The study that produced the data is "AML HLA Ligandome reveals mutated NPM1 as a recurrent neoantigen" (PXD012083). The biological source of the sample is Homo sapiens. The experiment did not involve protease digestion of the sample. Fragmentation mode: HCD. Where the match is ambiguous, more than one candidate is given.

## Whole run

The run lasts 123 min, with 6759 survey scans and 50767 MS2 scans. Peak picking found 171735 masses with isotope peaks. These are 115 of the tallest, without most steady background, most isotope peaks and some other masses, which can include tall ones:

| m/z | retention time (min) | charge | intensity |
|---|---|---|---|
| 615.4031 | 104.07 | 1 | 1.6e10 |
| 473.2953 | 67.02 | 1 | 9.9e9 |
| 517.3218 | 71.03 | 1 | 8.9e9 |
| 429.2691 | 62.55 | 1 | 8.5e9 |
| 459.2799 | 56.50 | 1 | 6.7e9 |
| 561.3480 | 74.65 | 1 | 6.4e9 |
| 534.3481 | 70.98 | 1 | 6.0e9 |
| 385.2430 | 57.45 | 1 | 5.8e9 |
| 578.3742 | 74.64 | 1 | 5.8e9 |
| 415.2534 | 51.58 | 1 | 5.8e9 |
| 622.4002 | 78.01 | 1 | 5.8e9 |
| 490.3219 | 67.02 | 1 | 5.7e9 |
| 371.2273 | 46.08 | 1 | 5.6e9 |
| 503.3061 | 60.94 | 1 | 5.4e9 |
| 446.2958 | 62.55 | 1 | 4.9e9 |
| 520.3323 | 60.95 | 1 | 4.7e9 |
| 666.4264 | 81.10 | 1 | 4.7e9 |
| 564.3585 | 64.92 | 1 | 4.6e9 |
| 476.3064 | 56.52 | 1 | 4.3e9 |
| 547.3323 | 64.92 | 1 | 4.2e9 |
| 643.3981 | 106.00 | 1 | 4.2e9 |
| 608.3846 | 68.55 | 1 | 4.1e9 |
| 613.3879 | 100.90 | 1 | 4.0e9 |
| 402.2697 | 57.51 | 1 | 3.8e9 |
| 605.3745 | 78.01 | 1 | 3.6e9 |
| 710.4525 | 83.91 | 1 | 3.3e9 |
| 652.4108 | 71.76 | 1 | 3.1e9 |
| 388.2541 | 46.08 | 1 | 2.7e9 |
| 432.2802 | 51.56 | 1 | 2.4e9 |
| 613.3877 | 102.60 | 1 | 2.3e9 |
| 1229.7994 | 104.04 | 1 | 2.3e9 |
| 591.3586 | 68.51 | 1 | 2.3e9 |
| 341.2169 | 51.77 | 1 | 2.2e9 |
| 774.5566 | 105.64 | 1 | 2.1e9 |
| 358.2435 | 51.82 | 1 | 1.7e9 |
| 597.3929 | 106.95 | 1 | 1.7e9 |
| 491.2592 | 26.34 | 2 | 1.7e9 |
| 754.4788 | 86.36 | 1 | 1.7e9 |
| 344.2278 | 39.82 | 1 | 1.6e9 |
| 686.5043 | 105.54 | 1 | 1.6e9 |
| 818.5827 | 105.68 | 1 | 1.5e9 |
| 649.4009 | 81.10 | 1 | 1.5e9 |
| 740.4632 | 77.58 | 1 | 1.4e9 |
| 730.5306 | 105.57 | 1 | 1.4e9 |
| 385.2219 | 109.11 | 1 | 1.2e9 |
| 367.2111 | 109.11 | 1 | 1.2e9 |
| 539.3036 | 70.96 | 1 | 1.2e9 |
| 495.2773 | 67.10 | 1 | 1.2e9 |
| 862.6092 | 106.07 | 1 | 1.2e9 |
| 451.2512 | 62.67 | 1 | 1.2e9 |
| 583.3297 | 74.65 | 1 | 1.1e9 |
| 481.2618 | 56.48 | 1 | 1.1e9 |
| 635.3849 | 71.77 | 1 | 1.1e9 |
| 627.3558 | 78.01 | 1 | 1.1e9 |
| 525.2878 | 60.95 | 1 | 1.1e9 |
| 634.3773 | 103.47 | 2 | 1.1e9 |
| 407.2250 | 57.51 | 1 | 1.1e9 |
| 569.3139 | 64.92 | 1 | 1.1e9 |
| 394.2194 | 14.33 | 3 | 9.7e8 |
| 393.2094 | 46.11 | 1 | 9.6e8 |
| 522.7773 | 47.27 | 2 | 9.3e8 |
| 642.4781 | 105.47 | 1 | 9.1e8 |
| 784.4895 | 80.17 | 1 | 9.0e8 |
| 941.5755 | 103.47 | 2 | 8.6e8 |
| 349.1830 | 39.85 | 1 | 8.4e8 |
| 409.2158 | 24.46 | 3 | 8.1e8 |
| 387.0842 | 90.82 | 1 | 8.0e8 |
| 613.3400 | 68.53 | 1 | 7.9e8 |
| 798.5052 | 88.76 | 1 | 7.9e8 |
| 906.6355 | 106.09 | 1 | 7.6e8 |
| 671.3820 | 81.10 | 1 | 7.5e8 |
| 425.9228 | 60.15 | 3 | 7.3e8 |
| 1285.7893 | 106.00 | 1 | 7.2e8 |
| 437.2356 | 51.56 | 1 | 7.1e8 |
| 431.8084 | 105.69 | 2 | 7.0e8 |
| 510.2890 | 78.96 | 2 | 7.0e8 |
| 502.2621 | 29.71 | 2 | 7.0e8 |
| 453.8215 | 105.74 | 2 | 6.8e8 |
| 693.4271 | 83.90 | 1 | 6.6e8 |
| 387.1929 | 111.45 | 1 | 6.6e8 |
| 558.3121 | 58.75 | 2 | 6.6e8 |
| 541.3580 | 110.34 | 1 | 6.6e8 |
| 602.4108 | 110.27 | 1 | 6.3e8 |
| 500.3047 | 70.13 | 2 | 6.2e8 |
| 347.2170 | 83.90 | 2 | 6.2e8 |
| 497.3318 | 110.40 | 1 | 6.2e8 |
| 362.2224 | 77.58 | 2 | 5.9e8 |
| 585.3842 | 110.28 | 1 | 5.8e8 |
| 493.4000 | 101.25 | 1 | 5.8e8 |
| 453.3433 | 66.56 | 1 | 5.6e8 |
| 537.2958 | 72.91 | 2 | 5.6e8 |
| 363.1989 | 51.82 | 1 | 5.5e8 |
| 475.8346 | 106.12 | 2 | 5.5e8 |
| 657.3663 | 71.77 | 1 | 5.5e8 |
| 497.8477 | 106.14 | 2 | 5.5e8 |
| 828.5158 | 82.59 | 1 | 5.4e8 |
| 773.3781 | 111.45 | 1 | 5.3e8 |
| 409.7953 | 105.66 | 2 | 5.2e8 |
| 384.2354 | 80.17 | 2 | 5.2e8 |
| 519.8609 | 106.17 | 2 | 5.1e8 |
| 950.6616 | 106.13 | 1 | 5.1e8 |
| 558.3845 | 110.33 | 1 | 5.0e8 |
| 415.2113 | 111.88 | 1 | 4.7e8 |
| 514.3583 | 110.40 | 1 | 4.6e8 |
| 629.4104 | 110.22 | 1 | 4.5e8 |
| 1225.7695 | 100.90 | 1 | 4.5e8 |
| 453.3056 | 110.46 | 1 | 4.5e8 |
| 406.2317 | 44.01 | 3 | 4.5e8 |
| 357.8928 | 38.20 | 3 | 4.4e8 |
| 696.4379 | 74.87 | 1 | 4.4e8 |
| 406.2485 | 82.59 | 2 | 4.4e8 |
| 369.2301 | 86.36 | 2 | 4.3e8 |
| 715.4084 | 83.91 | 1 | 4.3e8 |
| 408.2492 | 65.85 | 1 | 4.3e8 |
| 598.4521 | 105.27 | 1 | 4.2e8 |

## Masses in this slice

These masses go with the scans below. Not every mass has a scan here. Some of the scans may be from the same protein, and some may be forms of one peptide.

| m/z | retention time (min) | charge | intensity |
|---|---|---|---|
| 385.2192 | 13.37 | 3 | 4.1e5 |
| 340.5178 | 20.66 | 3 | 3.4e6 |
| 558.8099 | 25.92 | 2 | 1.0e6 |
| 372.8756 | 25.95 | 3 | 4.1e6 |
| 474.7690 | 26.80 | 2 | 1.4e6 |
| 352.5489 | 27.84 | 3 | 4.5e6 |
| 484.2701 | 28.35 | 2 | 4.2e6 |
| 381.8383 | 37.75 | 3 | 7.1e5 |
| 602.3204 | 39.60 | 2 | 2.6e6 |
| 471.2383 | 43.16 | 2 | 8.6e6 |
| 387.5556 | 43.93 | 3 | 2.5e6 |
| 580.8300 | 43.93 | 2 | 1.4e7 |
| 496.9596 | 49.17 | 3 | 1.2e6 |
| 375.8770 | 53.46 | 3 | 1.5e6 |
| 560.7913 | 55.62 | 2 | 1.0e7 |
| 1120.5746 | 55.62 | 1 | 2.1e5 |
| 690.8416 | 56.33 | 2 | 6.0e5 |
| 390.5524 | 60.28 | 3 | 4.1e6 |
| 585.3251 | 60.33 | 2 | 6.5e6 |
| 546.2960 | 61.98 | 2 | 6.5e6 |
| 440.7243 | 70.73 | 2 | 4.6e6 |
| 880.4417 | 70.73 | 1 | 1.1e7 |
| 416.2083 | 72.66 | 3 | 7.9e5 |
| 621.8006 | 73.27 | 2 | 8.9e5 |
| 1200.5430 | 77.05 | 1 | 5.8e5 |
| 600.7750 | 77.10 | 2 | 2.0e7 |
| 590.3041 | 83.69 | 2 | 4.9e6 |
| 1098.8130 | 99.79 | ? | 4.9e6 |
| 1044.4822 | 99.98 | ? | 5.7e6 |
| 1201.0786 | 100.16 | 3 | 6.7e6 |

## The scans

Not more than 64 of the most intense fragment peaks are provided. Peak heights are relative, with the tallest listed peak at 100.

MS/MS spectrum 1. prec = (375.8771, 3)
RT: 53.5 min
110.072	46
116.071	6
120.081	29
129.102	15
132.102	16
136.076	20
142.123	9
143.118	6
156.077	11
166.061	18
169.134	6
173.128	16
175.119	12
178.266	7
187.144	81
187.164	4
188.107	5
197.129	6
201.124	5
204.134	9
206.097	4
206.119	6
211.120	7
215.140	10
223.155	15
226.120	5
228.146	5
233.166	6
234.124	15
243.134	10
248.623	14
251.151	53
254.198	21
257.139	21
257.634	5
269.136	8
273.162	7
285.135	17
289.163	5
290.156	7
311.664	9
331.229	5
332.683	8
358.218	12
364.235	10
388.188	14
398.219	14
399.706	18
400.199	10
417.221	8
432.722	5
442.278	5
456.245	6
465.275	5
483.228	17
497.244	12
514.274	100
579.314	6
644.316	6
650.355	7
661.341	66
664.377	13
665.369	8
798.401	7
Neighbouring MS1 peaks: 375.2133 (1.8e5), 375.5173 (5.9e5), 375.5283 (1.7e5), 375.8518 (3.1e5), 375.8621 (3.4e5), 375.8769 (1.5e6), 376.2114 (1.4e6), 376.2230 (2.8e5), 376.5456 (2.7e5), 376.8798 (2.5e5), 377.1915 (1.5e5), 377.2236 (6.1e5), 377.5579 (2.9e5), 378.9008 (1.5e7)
Candidates, best first: {"TILHFPQNR": "99%"}
Protein: Nucleolar pre-ribosomal-associated protein 1 (URB1, O60287)
Fragment annotation: [(110.07, "imm(H)"), (120.08, "imm(F)"), (175.12, "y1"), (187.14, "a2"), (197.13, "b2-H2O"), (215.14, "b2"), (223.16, "int. LH-CO"), (226.12, "int. PQ"), (251.15, "int. LH"), (257.14, "int. HF-CO"), (285.14, "int. HF"), (289.16, "y2"), (364.24, "int. ILH"), (398.22, "int. LHF"), (399.71, "y6 2+"), (417.22, "y3"), (456.25, "y7 2+"), (497.24, "y4-NH3"), (514.27, "y4"), (644.32, "y5-NH3"), (661.34, "y5"), (798.40, "y6")]

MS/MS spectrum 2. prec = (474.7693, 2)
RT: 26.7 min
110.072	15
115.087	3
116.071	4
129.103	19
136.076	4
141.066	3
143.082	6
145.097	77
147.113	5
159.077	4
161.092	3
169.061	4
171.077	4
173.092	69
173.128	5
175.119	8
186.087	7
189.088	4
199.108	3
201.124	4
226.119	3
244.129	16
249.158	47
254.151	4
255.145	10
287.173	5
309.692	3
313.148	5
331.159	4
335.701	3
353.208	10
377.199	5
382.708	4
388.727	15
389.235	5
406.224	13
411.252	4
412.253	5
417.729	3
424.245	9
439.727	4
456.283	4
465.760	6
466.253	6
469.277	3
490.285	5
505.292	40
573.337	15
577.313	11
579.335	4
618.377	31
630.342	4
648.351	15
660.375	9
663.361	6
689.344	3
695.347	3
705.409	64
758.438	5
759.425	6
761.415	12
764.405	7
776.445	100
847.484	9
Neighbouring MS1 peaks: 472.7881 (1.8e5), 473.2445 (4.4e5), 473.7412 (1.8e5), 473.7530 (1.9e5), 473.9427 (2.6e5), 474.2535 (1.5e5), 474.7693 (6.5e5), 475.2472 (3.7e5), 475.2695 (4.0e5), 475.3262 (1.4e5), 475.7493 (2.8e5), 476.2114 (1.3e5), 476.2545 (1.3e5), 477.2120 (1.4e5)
Candidates, best first: {"TAASLVCRK": "99%"}
Protein: RuvB-like 2 (RUVBL2, Q9Y230)
Fragment annotation: [(115.09, "int. AA-CO"), (129.10, "y1-H2O"), (141.07, "int. AS-H2O"), (143.08, "int. AA"), (145.10, "a2"), (147.11, "y1"), (159.08, "int. AS"), (173.09, "b2"), (173.13, "int. SL-CO"), (201.12, "int. SL"), (226.12, "b3-H2O"), (244.13, "b3"), (309.69, "y5 2+"), (313.15, "b4-H2O"), (331.16, "b4"), (353.21, "y6 2+"), (388.73, "y7 2+"), (406.22, "y3"), (424.25, "y8 2+"), (465.76, "p-H2O 2+"), (466.25, "p-NH3 2+"), (505.29, "y4"), (618.38, "y5"), (705.41, "y6"), (758.44, "y7-H2O"), (759.43, "y7-NH3"), (776.45, "y7"), (847.48, "y8")]

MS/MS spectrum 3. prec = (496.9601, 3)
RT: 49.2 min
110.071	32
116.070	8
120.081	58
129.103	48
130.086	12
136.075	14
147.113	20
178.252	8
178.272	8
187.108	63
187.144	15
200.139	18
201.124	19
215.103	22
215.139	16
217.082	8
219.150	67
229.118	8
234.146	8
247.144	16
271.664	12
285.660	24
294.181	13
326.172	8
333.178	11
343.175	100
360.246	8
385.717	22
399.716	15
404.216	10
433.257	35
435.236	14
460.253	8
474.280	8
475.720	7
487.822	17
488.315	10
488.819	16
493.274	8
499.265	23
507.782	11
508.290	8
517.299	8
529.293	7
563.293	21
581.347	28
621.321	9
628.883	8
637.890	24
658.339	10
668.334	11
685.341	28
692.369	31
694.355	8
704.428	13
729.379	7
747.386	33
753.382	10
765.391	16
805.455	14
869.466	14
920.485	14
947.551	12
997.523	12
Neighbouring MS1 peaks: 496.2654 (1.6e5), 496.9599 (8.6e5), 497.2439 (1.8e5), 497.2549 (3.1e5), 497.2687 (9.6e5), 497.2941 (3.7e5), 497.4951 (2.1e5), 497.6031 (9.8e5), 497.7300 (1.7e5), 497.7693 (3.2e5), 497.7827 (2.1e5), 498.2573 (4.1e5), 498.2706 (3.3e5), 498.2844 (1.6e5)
Candidates, best first: {"DVITIDKATGKISK": "99%"}
Protein: RuvB-like 2 (RUVBL2, Q9Y230)
Fragment annotation: [(129.10, "y1-H2O"), (130.09, "y1-NH3"), (147.11, "y1"), (187.11, "a2"), (215.10, "b2"), (234.15, "y2"), (474.28, "y9 2+"), (499.27, "b10-NH3 2+"), (507.78, "b10 2+"), (581.35, "y11 2+"), (628.88, "y12-H2O 2+"), (637.89, "y12 2+"), (704.43, "y7"), (947.55, "y9"), (997.52, "b10-NH3")]

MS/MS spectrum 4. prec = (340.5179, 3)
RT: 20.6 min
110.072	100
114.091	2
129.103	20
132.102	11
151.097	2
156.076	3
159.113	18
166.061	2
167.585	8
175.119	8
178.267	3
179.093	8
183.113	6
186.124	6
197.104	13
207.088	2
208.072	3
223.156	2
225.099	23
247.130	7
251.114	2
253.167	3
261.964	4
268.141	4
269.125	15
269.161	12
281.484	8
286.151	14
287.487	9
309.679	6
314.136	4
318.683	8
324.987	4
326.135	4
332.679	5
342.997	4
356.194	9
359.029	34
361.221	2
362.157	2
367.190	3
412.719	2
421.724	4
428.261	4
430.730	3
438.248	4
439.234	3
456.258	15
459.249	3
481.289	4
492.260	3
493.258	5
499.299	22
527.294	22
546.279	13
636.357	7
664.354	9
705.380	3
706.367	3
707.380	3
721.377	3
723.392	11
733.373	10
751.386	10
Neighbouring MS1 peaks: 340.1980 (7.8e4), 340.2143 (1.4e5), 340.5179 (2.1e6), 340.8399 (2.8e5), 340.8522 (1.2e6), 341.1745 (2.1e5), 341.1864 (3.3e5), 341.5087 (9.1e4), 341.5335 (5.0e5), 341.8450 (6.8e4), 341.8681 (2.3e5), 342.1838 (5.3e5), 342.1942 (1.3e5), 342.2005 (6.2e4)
Candidates, best first: {"ERIGAHSHI": "99%"}
Protein: RuvB-like 2 (RUVBL2, Q9Y230)
Fragment annotation: [(110.07, "imm(H)"), (114.09, "y1-H2O"), (132.10, "y1"), (197.10, "int. HS-CO"), (207.09, "int. HS-H2O"), (225.10, "int. HS"), (247.13, "y4 2+"), (268.14, "b2-H2O"), (269.13, "b2-NH3"), (269.16, "y2"), (286.15, "b2"), (332.68, "b6 2+"), (356.19, "y3"), (362.16, "int. HSH"), (367.19, "b7-H2O 2+"), (428.26, "a4"), (438.25, "b4-H2O"), (439.23, "b4-NH3"), (456.26, "b4"), (493.26, "y4"), (499.30, "a5"), (527.29, "b5"), (546.28, "y5-H2O"), (636.36, "a6"), (664.35, "b6"), (723.39, "a7"), (733.37, "b7-H2O"), (751.39, "b7")]

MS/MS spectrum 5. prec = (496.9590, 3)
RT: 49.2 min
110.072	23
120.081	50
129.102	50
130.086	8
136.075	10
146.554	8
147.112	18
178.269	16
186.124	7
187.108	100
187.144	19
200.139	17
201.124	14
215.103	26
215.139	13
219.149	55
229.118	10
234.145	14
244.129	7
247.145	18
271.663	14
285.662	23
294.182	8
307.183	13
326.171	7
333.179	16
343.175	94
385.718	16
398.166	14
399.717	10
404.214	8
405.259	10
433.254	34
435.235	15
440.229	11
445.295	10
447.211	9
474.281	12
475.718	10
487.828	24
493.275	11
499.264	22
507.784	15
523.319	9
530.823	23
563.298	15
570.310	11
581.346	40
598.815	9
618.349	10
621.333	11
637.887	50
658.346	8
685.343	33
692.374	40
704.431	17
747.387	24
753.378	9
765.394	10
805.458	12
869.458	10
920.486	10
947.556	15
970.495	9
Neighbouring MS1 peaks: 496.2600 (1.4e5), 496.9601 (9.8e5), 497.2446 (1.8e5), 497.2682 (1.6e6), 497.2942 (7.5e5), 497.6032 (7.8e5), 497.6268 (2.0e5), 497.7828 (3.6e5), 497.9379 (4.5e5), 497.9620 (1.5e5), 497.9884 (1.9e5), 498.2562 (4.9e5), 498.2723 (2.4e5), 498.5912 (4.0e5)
Same precursor as scan 3 and at about the same time. Recurring here: that scan's b2, y1, y2, y7, y9, y9 2+, y11 2+ and y12 2+.
Candidates, best first: {"DVITIDKATGKISK": "99%"}
Protein: RuvB-like 2 (RUVBL2, Q9Y230)
Fragment annotation: [(129.10, "y1-H2O"), (130.09, "y1-NH3"), (147.11, "y1"), (187.11, "a2"), (215.10, "b2"), (234.15, "y2"), (474.28, "y9 2+"), (499.26, "b10-NH3 2+"), (530.82, "y10 2+"), (581.35, "y11 2+"), (637.89, "y12 2+"), (704.43, "y7"), (947.56, "y9")]

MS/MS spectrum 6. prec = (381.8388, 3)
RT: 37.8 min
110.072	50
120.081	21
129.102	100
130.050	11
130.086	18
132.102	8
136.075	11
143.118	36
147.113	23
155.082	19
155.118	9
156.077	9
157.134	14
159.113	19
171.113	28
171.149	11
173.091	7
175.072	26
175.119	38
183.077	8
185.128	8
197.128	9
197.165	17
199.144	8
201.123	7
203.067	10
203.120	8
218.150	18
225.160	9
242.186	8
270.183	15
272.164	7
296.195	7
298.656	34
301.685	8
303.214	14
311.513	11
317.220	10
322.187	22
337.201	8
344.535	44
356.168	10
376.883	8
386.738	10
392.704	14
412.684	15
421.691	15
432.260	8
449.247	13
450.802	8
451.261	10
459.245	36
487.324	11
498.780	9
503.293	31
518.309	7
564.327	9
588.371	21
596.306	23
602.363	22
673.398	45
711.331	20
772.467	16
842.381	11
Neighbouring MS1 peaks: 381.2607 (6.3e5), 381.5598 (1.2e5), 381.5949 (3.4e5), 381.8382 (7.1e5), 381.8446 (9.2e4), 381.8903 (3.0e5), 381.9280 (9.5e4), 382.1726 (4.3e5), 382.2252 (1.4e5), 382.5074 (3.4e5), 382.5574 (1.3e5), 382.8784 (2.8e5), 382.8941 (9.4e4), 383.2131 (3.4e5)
Candidates, best first: {"DSVMDHHFR": "99%"}
Protein: SERPINE1 mRNA-binding protein 1 (SERBP1, Q8NC51)
Fragment annotation: [(110.07, "imm(H)"), (120.08, "imm(F)"), (175.07, "a2"), (175.12, "y1"), (203.07, "b2"), (298.66, "y4 2+"), (322.19, "y2"), (356.17, "y5 2+"), (412.68, "y6-H2O 2+"), (421.69, "y6 2+"), (459.25, "y3"), (596.31, "y4"), (711.33, "y5"), (842.38, "y6")]
Apparently also in the isolation window: EAAVVAVAEKR, 3+, precursor 381.56. Ions: y2 303.21, y4 503.29, y5 602.36, y6 673.40, y7 772.47

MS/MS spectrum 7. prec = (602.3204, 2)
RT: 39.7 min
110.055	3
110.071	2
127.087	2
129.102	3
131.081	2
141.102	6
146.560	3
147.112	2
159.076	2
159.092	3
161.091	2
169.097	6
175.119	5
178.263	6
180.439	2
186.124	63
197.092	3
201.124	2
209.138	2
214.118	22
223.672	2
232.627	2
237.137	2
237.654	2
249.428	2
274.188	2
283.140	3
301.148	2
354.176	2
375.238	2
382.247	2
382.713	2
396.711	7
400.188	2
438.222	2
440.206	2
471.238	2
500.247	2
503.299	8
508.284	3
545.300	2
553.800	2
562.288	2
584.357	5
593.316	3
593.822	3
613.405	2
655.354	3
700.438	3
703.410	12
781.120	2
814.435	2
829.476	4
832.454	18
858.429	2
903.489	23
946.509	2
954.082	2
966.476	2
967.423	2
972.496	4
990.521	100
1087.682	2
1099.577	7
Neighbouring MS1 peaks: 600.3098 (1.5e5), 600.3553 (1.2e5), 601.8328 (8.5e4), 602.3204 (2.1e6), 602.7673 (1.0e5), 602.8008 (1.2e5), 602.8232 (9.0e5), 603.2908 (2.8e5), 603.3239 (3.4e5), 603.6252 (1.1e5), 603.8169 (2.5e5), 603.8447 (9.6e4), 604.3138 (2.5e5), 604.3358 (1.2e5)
Candidates, best first: {"NVSAETVQTVR": "99%"}
Protein: Spartin (SPART, Q8N0X7)
Fragment annotation: [(131.08, "int. SA-CO"), (159.08, "int. SA"), (175.12, "y1"), (186.12, "a2"), (197.09, "b2-NH3"), (201.12, "int. TV"), (214.12, "b2"), (274.19, "y2"), (283.14, "b3-H2O"), (301.15, "b3"), (354.18, "b4-H2O"), (375.24, "y3"), (503.30, "y4"), (545.30, "y10 2+"), (584.36, "y5-H2O"), (593.32, "p-H2O 2+"), (593.82, "p-H2O 2+ isotope"), (703.41, "y6"), (814.44, "y7-H2O"), (832.45, "y7"), (903.49, "y8"), (990.52, "y9")]

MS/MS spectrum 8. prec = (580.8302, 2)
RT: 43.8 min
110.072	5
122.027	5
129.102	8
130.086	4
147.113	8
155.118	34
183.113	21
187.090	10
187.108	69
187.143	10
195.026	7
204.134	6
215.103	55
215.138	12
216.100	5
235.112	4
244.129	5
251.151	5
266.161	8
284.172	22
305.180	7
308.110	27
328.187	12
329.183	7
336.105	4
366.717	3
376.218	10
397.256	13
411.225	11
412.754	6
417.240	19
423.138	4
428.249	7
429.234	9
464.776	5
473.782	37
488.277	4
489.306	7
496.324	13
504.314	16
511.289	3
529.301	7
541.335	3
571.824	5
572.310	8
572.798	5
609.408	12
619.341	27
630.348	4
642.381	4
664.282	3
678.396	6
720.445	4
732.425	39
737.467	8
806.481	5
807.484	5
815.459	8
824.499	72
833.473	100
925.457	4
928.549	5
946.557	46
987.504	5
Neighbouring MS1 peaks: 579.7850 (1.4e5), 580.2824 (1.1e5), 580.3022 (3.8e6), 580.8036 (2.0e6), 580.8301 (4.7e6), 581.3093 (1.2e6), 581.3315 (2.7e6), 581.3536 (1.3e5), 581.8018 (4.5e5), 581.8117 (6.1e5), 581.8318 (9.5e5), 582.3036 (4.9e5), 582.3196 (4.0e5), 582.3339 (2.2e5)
Compared with scan 5, the neutral mass is about 328.21 Da lighter. Recurring here: scan 5's b2 and y1. Shifted by that mass, divided by the ion's charge: that scan's y7 to 376.22 (y4 here), y9 to 619.34 (y6 here), y10 2+ to 366.72 (y7 2+ here), y11 2+ to 417.24 (y8 2+ here), y12 2+ to 473.78 (y9 2+ here).
Candidates, best first: {"DVITIDKATGK": "99%"}
Protein: RuvB-like 2 (RUVBL2, Q9Y230)
Fragment annotation: [(129.10, "y1-H2O"), (130.09, "y1-NH3"), (147.11, "y1"), (187.11, "a2"), (187.14, "int. IT-CO"), (204.13, "y2"), (215.10, "b2"), (215.14, "int. IT"), (244.13, "int. DK"), (305.18, "y3"), (328.19, "b3"), (366.72, "y7 2+"), (376.22, "y4"), (411.23, "b4-H2O"), (417.24, "y8 2+"), (428.25, "int. IDKA"), (429.23, "b4"), (464.78, "y9-H2O 2+"), (473.78, "y9 2+"), (504.31, "y5"), (571.82, "p-H2O 2+"), (619.34, "y6"), (732.43, "y7"), (815.46, "y8-H2O"), (833.47, "y8"), (928.55, "y9-H2O"), (946.56, "y9")]

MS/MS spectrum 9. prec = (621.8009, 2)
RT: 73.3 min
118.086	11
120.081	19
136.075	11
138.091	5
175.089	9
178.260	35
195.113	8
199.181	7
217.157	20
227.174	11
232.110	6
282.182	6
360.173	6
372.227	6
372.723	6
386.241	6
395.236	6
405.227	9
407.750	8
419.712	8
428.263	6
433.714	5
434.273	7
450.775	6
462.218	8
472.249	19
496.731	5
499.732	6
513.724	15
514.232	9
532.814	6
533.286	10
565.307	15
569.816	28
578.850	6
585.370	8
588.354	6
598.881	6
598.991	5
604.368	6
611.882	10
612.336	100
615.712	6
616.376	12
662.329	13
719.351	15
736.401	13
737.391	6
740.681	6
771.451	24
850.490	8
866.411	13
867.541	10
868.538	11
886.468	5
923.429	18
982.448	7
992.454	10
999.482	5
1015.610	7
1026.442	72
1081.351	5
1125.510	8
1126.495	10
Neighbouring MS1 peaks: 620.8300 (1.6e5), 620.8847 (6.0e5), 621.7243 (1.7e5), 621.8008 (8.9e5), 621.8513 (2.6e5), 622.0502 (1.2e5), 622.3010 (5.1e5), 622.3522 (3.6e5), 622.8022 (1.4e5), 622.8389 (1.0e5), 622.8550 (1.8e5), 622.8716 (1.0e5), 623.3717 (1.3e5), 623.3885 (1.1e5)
Candidates, best first: {"PGHLQEGFGCVV": "99%"}
Protein: SERPINE1 mRNA-binding protein 1 (SERBP1, Q8NC51)
Fragment annotation: [(118.09, "y1"), (120.08, "imm(F)"), (217.16, "y2"), (360.17, "b7 2+"), (405.23, "b4"), (433.71, "b8 2+"), (462.22, "b9 2+"), (513.72, "b10 2+"), (533.29, "b5"), (662.33, "b6"), (719.35, "b7"), (866.41, "b8"), (923.43, "b9"), (1026.44, "b10"), (1125.51, "b11")]

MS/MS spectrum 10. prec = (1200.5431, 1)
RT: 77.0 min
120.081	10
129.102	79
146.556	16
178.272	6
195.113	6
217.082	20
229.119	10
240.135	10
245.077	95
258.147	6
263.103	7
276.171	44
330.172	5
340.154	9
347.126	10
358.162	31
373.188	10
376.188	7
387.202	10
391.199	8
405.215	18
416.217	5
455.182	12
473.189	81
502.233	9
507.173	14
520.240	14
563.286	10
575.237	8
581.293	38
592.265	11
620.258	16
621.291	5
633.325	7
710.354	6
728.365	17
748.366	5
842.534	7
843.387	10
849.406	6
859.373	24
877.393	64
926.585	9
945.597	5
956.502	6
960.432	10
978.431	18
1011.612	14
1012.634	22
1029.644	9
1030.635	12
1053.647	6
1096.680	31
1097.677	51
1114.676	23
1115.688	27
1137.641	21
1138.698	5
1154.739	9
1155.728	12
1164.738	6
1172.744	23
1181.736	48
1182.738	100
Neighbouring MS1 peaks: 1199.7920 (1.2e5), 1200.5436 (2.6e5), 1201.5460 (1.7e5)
Candidates, best first: {"DEIDFKETGF": "99%"}
Protein: Serine/threonine-protein phosphatase 6 regulatory subunit 3 (PPP6R3, Q5H9R7)
Fragment annotation: [(120.08, "imm(F)"), (217.08, "a2"), (245.08, "b2"), (330.17, "a3"), (358.16, "b3"), (376.19, "int. IDF"), (387.20, "int. FKE-H2O"), (391.20, "int. DFK"), (405.22, "int. FKE"), (416.22, "int. KETG"), (473.19, "b4"), (520.24, "int. DFKE"), (563.29, "y5-H2O"), (581.29, "y5"), (592.27, "a5"), (620.26, "b5"), (710.35, "y6-H2O"), (728.37, "y6"), (843.39, "y7"), (849.41, "a7"), (859.37, "b7-H2O"), (877.39, "b7"), (960.43, "b8-H2O"), (978.43, "b8")]

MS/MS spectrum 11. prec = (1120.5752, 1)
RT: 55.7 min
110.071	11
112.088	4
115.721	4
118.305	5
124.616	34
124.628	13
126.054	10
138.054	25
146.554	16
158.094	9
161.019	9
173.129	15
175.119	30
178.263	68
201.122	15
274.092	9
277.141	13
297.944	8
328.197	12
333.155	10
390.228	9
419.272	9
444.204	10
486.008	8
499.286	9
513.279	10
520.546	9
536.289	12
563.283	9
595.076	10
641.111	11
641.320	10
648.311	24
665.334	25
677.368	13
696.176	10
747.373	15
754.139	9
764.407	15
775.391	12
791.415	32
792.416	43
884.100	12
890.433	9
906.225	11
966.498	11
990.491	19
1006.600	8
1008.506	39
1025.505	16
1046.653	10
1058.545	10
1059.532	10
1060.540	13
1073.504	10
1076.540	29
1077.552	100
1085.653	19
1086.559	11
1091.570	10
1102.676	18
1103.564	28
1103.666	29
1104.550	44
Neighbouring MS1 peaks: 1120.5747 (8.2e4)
Candidates, best first: {"TVENFGQLGR": "99%"}
Protein: Nucleolar pre-ribosomal-associated protein 1 (URB1, O60287)
Fragment annotation: [(112.09, "imm(R-NH3)"), (173.13, "a2"), (175.12, "y1"), (201.12, "b2"), (444.20, "b4"), (513.28, "y5-NH3"), (677.37, "y6"), (791.42, "y7"), (1103.56, "p-NH3")]

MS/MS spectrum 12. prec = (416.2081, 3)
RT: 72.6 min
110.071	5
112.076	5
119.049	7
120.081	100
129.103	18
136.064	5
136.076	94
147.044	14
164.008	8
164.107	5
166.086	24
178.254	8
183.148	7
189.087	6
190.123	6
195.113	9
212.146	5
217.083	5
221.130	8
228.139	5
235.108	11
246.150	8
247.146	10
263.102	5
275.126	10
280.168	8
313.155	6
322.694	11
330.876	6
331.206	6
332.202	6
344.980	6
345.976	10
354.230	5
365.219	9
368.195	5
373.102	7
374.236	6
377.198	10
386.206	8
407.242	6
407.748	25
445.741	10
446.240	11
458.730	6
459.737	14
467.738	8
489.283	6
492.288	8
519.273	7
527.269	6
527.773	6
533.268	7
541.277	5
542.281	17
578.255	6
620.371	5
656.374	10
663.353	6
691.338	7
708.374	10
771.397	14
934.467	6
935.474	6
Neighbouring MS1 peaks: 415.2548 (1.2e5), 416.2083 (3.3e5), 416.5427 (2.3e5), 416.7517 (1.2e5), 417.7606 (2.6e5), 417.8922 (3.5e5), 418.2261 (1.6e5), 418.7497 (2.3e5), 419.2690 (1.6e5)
Candidates, best first: {"YEREIKDFF": "85%"}
Protein: Exocyst complex component 1 (EXOC1, Q9NV70)
Fragment annotation: [(120.08, "imm(F)"), (136.08, "imm(Y)"), (166.09, "y1"), (235.11, "int. DF-CO"), (263.10, "int. DF"), (313.16, "y2"), (458.73, "b7-H2O 2+"), (467.74, "b7 2+"), (533.27, "y8-H2O 2+"), (541.28, "b8 2+"), (542.28, "y8 2+"), (578.26, "b4"), (691.34, "b5"), (934.47, "b7"), (935.47, "b7 isotope")]

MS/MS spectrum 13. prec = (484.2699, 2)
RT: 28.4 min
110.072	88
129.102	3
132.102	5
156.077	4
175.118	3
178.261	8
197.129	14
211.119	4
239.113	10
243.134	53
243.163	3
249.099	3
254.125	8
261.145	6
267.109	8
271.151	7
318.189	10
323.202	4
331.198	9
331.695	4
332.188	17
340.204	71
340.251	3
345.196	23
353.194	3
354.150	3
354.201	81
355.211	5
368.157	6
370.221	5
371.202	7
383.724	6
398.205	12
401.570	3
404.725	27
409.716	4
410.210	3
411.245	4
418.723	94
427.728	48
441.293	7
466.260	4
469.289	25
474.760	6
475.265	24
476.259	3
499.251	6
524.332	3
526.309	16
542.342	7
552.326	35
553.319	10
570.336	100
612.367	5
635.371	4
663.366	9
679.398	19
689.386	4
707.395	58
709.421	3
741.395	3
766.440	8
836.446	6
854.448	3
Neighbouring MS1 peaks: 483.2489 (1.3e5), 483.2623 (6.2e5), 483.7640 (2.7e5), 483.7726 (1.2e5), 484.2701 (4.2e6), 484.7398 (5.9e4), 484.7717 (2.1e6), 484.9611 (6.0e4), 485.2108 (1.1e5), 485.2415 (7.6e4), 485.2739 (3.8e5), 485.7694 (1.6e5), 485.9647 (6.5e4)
Candidates, best first: {"NRVVTHEL": "99%"}
Protein: Mitochondrial inner membrane protease ATP23 homolog (ATP23, Q9Y6H3)
Fragment annotation: [(110.07, "imm(H)"), (132.10, "y1"), (211.12, "int. TH-CO"), (239.11, "int. TH"), (243.13, "y2-H2O"), (249.10, "int. HE-H2O"), (254.13, "b2-NH3"), (261.15, "y2"), (267.11, "int. HE"), (271.15, "b2"), (345.20, "b6-H2O 2+"), (353.19, "b3-NH3"), (354.20, "b6 2+"), (368.16, "int. THE"), (370.22, "b3"), (398.21, "y3"), (409.72, "b7-H2O 2+"), (410.21, "b7-NH3 2+"), (418.72, "b7 2+"), (441.29, "a4"), (469.29, "b4"), (475.27, "p-H2O 2+"), (499.25, "y4"), (542.34, "a5"), (552.33, "b5-H2O"), (570.34, "b5"), (679.40, "a6"), (689.39, "b6-H2O"), (707.40, "b6"), (836.45, "b7")]

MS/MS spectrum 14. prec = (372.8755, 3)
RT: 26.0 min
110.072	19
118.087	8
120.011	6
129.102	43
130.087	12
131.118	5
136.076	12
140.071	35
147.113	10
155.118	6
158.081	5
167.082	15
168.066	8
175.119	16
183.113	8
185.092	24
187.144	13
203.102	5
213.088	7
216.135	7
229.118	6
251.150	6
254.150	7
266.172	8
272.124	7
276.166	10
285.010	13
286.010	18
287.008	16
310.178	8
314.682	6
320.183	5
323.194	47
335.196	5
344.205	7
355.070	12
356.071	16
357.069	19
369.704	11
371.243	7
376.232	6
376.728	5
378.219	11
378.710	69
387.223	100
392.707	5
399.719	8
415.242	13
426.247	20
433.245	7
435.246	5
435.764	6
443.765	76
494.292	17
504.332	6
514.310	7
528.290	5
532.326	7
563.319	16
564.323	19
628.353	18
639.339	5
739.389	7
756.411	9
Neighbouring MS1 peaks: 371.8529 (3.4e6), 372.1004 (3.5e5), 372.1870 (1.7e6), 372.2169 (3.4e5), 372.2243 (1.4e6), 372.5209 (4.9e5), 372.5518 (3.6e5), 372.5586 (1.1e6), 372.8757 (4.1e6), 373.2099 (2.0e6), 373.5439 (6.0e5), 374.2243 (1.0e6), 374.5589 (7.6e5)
Candidates, best first: {"ETLQNVRTR": "99%"}
Protein: Spartin (SPART, Q8N0X7)
Fragment annotation: [(175.12, "y1"), (203.10, "a2"), (213.09, "b2-H2O"), (266.17, "y4 2+"), (276.17, "y2"), (314.68, "y5-NH3 2+"), (323.19, "y5 2+"), (378.22, "y6-H2O 2+"), (378.71, "y6-NH3 2+"), (387.22, "y6 2+"), (415.24, "y3-NH3"), (443.77, "y7 2+"), (494.29, "y8 2+"), (514.31, "y4-NH3"), (628.35, "y5-NH3"), (756.41, "y6-NH3")]

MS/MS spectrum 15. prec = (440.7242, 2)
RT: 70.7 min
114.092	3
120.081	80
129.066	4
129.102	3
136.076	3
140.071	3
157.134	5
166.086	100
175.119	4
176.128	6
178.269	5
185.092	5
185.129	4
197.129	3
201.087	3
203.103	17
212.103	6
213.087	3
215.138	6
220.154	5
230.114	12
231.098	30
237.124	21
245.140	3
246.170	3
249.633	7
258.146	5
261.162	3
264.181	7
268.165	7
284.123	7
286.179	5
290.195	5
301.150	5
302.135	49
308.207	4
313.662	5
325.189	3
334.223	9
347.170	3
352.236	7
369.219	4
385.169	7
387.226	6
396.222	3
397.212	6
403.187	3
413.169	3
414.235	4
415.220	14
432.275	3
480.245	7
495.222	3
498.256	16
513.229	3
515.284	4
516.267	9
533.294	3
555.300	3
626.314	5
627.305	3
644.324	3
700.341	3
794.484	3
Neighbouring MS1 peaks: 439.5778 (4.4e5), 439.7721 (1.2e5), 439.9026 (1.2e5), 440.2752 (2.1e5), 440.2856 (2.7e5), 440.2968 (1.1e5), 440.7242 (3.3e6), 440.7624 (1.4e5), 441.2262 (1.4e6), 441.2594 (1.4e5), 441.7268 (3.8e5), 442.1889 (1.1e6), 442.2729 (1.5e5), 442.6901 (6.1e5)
Candidates, best first: {"TEALTQAF": "99%"}
Protein: RuvB-like 2 (RUVBL2, Q9Y230)
Fragment annotation: [(120.08, "imm(F)"), (157.13, "int. AL-CO"), (166.09, "y1"), (185.13, "int. AL"), (197.13, "int. LT-H2O"), (201.09, "int. EA"), (203.10, "a2"), (212.10, "int. TQ-H2O"), (213.09, "b2-H2O"), (215.14, "int. LT"), (230.11, "int. TQ"), (231.10, "b2"), (237.12, "y2"), (268.17, "int. ALT-H2O"), (284.12, "b3-H2O"), (286.18, "int. ALT"), (301.15, "int. TQA"), (302.14, "b3"), (347.17, "y3-H2O"), (387.23, "a4"), (397.21, "b4-H2O"), (414.24, "int. ALTQ"), (415.22, "b4"), (498.26, "b5-H2O"), (516.27, "b5"), (626.31, "b6-H2O"), (627.31, "b6-NH3"), (644.32, "b6")]

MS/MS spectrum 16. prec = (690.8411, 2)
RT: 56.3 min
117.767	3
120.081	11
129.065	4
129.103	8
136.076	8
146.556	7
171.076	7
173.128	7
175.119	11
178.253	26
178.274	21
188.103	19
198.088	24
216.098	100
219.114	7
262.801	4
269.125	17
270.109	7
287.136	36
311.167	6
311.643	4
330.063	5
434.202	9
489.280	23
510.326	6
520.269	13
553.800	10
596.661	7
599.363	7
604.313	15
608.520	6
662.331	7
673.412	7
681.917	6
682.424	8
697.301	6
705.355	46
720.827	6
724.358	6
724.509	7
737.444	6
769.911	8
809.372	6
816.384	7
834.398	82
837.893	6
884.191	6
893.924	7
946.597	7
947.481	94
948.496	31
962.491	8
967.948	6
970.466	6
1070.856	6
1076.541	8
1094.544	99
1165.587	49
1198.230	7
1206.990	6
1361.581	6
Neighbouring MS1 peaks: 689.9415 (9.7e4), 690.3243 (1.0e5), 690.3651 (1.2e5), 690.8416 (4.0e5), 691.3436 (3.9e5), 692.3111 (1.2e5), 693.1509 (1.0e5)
Candidates, best first: {"NTAFLETDSVQR": "99%"}
Protein: Uncharacterized aarF domain-containing protein kinase 2 (ADCK2, Q7Z695)
Fragment annotation: [(120.08, "imm(F)"), (175.12, "y1"), (188.10, "a2"), (198.09, "b2-H2O"), (216.10, "b2"), (219.11, "int. AF"), (269.13, "b3-H2O"), (270.11, "b3-NH3"), (287.14, "b3"), (434.20, "b4"), (489.28, "y4"), (604.31, "y5"), (705.36, "y6"), (816.38, "y7-H2O"), (834.40, "y7"), (947.48, "y8"), (1076.54, "y9-H2O"), (1094.54, "y9"), (1165.59, "y10")]

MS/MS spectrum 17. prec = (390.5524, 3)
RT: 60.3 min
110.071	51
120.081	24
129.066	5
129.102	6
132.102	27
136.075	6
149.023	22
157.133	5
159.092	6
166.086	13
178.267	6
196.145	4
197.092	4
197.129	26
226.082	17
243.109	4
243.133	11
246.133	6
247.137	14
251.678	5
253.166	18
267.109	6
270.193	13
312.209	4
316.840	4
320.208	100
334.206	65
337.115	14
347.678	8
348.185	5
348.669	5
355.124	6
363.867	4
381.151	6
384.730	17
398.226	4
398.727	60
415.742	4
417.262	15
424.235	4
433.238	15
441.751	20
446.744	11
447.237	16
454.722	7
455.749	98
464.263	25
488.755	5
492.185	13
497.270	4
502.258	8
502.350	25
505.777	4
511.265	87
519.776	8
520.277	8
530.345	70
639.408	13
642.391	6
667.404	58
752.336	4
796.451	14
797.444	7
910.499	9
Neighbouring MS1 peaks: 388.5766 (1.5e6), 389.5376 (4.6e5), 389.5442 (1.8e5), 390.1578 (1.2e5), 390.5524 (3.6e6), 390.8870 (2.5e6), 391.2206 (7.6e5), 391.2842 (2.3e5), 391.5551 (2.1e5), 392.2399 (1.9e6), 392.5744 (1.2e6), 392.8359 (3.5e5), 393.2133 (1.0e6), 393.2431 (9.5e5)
Candidates, best first: {"LRFLHENQL": "99%"}
Protein: Dual specificity protein kinase CLK3 (CLK3, P49761)
Fragment annotation: [(110.07, "imm(H)"), (120.08, "imm(F)"), (132.10, "y1"), (243.11, "int. NQ"), (243.13, "y2-NH3"), (253.17, "b2-NH3"), (267.11, "int. HE"), (270.19, "b2"), (334.21, "b5 2+"), (381.15, "int. HEN"), (398.73, "b6 2+"), (417.26, "b3"), (446.74, "b7-H2O 2+"), (447.24, "b7-NH3 2+"), (455.75, "b7 2+"), (502.35, "a4"), (511.27, "b8-NH3 2+"), (519.78, "b8 2+"), (520.28, "b8 2+ isotope"), (530.35, "b4"), (639.41, "a5"), (667.40, "b5"), (796.45, "b6"), (910.50, "b7")]

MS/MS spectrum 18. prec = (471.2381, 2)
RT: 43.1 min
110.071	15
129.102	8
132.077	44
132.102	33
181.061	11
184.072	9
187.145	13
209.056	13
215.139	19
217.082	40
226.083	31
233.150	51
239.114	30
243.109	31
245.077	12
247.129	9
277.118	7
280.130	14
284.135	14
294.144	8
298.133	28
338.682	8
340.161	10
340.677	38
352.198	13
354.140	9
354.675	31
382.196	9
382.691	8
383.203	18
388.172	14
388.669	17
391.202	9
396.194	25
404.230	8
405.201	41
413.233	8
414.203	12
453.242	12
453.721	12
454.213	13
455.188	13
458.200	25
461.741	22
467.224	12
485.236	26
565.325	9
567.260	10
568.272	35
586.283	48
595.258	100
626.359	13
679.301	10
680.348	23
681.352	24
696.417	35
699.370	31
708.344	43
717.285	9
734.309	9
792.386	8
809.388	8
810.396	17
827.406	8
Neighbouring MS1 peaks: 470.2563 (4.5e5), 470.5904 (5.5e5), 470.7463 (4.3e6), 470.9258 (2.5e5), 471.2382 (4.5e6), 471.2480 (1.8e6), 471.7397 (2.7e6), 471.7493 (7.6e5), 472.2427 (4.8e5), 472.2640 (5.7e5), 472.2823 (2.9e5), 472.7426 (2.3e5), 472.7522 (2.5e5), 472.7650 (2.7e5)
Candidates, best first: {"NQLTHTDL": "99%"}
Protein: Dual specificity protein kinase CLK3 (CLK3, P49761)
Fragment annotation: [(110.07, "imm(H)"), (132.10, "y1"), (226.08, "b2-NH3"), (243.11, "b2"), (247.13, "y2"), (340.16, "int. THT"), (352.20, "int. LTH"), (354.14, "int. HTD"), (453.24, "int. LTHT"), (455.19, "int. THTD"), (467.22, "y4-H2O"), (485.24, "y4"), (568.27, "y5-H2O"), (586.28, "y5"), (681.35, "y6-H2O"), (699.37, "y6"), (810.40, "y7-NH3")]

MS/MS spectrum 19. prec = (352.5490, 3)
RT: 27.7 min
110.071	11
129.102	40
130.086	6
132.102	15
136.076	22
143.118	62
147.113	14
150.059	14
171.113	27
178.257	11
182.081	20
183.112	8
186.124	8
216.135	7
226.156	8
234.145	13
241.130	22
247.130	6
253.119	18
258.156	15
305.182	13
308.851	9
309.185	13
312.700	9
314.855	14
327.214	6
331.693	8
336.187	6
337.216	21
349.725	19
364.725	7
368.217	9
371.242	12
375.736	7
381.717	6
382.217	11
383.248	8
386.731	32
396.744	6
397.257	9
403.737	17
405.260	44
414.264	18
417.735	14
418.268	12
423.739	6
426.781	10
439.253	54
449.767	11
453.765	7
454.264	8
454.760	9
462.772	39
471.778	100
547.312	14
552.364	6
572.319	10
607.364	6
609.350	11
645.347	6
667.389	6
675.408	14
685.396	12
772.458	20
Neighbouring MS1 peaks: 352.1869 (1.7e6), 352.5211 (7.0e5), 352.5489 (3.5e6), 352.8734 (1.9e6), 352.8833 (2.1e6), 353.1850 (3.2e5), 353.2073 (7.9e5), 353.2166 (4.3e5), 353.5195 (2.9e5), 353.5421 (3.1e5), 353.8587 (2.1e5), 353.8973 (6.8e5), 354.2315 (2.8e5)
Candidates, best first: {"TRLPRGKDL": "98%"}
Protein: F-box/LRR-repeat protein 5 (FBXL5, Q9UKA1)
Fragment annotation: [(132.10, "y1"), (186.12, "b3 2+"), (241.13, "b2-NH3"), (247.13, "y2"), (258.16, "b2"), (312.70, "b5 2+"), (371.24, "b3"), (396.74, "b7-NH3 2+"), (405.26, "b7 2+"), (453.77, "b8-H2O 2+"), (454.26, "b8-NH3 2+"), (462.77, "b8 2+"), (607.36, "b5-NH3"), (667.39, "y6-H2O"), (685.40, "y6")]
Apparently also in the isolation window: AVNPKEIASK, 3+, precursor 352.87. Ions: y1 147.11, b2 171.11, y2 234.15, y3 305.18, y4 418.27, y5 547.31, y6 675.41, y7 772.46

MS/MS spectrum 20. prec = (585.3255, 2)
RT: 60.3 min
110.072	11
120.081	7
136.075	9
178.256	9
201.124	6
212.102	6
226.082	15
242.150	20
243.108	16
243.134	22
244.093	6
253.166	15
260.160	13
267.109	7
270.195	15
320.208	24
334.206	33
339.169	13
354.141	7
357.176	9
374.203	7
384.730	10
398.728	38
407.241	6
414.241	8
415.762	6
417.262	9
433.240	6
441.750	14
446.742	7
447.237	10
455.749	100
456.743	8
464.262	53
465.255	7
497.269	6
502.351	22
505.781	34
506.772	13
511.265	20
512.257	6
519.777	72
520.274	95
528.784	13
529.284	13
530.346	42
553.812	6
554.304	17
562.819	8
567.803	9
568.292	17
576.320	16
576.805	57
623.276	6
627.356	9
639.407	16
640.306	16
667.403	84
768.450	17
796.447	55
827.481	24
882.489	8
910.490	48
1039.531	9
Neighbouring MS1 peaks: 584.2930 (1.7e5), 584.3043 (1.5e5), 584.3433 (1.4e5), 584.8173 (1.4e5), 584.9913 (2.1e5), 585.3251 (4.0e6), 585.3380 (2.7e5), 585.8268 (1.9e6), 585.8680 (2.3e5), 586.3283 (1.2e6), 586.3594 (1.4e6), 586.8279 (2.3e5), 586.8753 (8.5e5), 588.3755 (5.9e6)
The same neutral mass as scan 17, in a different charge state and at about the same time. Recurring here: scan 17's b4, b5, b5 2+, b6, b6 2+, b7, b7 2+ and b8 2+.
Candidates, best first: {"LRFLHENQL": "99%"}
Protein: Dual specificity protein kinase CLK3 (CLK3, P49761)
Fragment annotation: [(110.07, "imm(H)"), (120.08, "imm(F)"), (226.08, "int. EN-H2O"), (242.15, "y2-H2O"), (243.11, "int. NQ"), (243.13, "y2-NH3"), (244.09, "int. EN"), (253.17, "b2-NH3"), (260.16, "y2"), (267.11, "int. HE"), (270.20, "b2"), (334.21, "b5 2+"), (357.18, "y3-NH3"), (374.20, "y3"), (398.73, "b6 2+"), (417.26, "b3"), (446.74, "b7-H2O 2+"), (447.24, "b7-NH3 2+"), (455.75, "b7 2+"), (502.35, "a4"), (511.27, "b8-NH3 2+"), (519.78, "b8 2+"), (520.27, "y8-NH3 2+"), (528.78, "y8 2+"), (529.28, "y8 2+ isotope"), (530.35, "b4"), (576.32, "p-H2O 2+"), (623.28, "y5-NH3"), (639.41, "a5"), (640.31, "y5"), (667.40, "b5"), (768.45, "a6"), (796.45, "b6"), (910.49, "b7"), (1039.53, "y8-NH3")]

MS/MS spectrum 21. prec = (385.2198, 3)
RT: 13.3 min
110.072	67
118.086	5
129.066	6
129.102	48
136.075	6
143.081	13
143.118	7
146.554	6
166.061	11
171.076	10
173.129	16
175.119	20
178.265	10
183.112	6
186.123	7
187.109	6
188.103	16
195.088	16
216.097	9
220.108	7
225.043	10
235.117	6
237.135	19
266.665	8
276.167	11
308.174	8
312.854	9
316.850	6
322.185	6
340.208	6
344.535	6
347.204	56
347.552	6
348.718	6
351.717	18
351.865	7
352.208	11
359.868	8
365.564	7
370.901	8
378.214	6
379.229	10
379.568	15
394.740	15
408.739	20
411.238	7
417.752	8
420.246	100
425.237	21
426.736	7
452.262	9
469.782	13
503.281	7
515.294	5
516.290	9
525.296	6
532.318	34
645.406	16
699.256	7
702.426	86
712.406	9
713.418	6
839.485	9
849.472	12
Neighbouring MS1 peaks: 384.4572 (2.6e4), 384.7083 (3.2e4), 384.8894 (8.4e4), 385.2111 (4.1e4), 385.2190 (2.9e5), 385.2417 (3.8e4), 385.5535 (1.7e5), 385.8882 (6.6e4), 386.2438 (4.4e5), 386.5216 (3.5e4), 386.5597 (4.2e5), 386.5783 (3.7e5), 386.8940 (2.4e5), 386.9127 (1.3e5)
Candidates, best first: {"NTVHGLGKATR": "99%"}
Protein: tRNA (guanine(10)-N(2))-methyltransferase TRMT11 (TRMT11, Q7Z4G4)
Fragment annotation: [(110.07, "imm(H)"), (175.12, "y1"), (186.12, "int. GK"), (188.10, "a2"), (195.09, "int. HG"), (216.10, "b2"), (237.14, "int. VH"), (266.67, "y5 2+"), (276.17, "y2"), (308.17, "int. HGL"), (347.20, "y3"), (351.72, "y7 2+"), (411.24, "y8-H2O 2+"), (420.25, "y8 2+"), (469.78, "y9 2+"), (515.29, "y5-NH3"), (532.32, "y5"), (645.41, "y6"), (702.43, "y7"), (839.49, "y8")]

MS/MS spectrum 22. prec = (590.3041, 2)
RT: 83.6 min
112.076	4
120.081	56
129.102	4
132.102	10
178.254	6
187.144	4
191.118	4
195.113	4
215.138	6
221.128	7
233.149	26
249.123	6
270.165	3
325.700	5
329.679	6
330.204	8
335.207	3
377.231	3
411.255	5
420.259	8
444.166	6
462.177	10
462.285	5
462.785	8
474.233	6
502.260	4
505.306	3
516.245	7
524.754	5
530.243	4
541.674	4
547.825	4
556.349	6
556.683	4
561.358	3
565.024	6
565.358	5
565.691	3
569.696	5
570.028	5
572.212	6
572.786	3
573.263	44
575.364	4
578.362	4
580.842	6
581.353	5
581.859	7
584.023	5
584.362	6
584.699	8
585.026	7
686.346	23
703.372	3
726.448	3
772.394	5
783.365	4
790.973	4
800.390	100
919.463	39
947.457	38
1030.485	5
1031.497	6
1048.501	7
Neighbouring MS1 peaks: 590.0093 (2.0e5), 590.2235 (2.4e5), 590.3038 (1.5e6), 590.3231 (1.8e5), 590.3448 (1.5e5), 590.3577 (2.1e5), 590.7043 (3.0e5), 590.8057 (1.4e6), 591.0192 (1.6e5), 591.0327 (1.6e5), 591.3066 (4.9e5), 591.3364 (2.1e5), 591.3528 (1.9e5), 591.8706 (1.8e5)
Candidates, best first: {"DRVSDINFTL": "99%"}
Protein: Serine/threonine-protein phosphatase 6 regulatory subunit 3 (PPP6R3, Q5H9R7)
Fragment annotation: [(120.08, "imm(F)"), (132.10, "y1"), (215.14, "y2-H2O"), (221.13, "int. FT-CO"), (233.15, "y2"), (249.12, "int. FT"), (474.23, "b8 2+"), (516.25, "b9-NH3 2+"), (524.75, "b9 2+"), (573.26, "b5"), (686.35, "b6"), (772.39, "a7"), (783.37, "b7-NH3"), (800.39, "b7"), (919.46, "a8"), (947.46, "b8"), (1030.49, "b9-H2O"), (1031.50, "b9-H2O isotope"), (1048.50, "b9")]

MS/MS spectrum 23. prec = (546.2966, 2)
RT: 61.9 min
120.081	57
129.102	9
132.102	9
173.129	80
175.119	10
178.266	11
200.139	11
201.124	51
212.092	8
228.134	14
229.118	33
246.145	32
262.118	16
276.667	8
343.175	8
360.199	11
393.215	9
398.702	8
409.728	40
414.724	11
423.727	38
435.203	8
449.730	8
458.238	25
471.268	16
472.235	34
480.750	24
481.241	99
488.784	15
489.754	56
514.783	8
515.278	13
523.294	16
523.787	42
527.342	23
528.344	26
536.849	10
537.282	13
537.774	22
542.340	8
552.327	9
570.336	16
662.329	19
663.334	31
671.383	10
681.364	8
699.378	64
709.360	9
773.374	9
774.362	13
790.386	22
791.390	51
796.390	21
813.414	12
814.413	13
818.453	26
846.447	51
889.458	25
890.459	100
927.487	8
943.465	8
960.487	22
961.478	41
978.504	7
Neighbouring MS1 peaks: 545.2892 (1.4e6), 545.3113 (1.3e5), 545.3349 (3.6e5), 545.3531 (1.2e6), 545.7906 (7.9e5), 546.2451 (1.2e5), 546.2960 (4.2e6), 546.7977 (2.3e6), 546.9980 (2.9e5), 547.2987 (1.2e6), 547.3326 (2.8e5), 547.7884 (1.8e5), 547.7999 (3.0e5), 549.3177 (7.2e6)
Candidates, best first: {"DRAKVEFNI": "99%"}
Protein: SERPINE1 mRNA-binding protein 1 (SERBP1, Q8NC51)
Fragment annotation: [(120.08, "imm(F)"), (132.10, "y1"), (228.13, "y2-H2O"), (229.12, "y2-NH3"), (246.15, "y2"), (276.67, "b5-H2O 2+"), (343.18, "b3"), (393.22, "y3"), (414.72, "b7-H2O 2+"), (423.73, "b7 2+"), (471.27, "b4"), (472.24, "b8-NH3 2+"), (480.75, "b8 2+"), (488.78, "y8 2+"), (542.34, "a5"), (552.33, "b5-H2O"), (570.34, "b5"), (671.38, "a6"), (681.36, "b6-H2O"), (699.38, "b6"), (818.45, "a7"), (846.45, "b7"), (943.47, "b8-NH3"), (960.49, "b8")]

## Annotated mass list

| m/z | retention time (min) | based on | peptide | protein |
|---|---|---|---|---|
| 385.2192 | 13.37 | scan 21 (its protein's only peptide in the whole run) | NTVHGLGKATR | TRMT11 (rests on one peptide) |
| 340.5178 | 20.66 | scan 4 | ERIGAHSHI | RUVBL2 |
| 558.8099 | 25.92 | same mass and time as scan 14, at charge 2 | ETLQNVRTR | SPART |
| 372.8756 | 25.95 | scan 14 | ETLQNVRTR | SPART |
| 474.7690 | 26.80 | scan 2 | TAASLVCRK | RUVBL2 |
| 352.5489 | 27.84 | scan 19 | TRLPRGKDL | FBXL5 |
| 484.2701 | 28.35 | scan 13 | NRVVTHEL | ATP23 |
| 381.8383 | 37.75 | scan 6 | DSVMDHHFR | SERBP1 |
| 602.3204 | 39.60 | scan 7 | NVSAETVQTVR | SPART |
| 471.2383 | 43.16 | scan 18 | NQLTHTDL | CLK3 |
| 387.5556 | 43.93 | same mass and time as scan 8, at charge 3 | DVITIDKATGK | RUVBL2 |
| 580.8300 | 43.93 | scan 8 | DVITIDKATGK | RUVBL2 |
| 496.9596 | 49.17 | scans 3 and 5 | DVITIDKATGKISK | RUVBL2 |
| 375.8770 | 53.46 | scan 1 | TILHFPQNR | URB1 |
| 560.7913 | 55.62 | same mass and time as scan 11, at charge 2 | TVENFGQLGR | URB1 |
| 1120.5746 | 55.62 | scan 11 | TVENFGQLGR | URB1 |
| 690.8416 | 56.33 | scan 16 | NTAFLETDSVQR | ADCK2 |
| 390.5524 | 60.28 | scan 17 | LRFLHENQL | CLK3 |
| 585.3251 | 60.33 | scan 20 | LRFLHENQL | CLK3 |
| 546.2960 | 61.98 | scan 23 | DRAKVEFNI | SERBP1 |
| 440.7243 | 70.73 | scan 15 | TEALTQAF | RUVBL2 |
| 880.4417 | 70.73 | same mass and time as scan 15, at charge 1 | TEALTQAF | RUVBL2 |
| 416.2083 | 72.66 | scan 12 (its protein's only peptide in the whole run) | YEREIKDFF | EXOC1 (rests on one peptide) |
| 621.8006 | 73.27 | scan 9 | PGHLQEGFGCVV | SERBP1 |
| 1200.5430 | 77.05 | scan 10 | DEIDFKETGF | PPP6R3 |
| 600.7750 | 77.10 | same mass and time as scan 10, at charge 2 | DEIDFKETGF | PPP6R3 |
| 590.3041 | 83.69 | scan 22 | DRVSDINFTL | PPP6R3 |
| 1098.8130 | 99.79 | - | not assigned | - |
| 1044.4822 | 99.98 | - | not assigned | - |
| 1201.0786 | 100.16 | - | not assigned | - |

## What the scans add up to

- Scans 1 and 11: 2 peptides of Nucleolar pre-ribosomal-associated protein 1 (URB1, O60287). These scans cover residues 938-947 and 1605-1613 of its 2271 residues.
- Scans 2, 3, 4, 5, 8 and 15: 5 peptides of RuvB-like 2 (RUVBL2, Q9Y230). These scans cover residues 20-28, 116-123, 191-204 and 407-415 of its 463 residues.
- Scans 6, 9 and 23: 3 peptides of SERPINE1 mRNA-binding protein 1 (SERBP1, Q8NC51). These scans cover residues 2-13, 300-308 and 337-345 of its 408 residues.
- Scans 7 and 14: 2 peptides of Spartin (SPART, Q8N0X7). These scans cover residues 83-91 and 566-576 of its 666 residues.
- Scans 10 and 22: 2 peptides of Serine/threonine-protein phosphatase 6 regulatory subunit 3 (PPP6R3, Q5H9R7). These scans cover residues 527-536 and 581-590 of its 873 residues.
- Scans 17, 18 and 20: 2 peptides of Dual specificity protein kinase CLK3 (CLK3, P49761). These scans cover residues 271-284 of its 490 residues.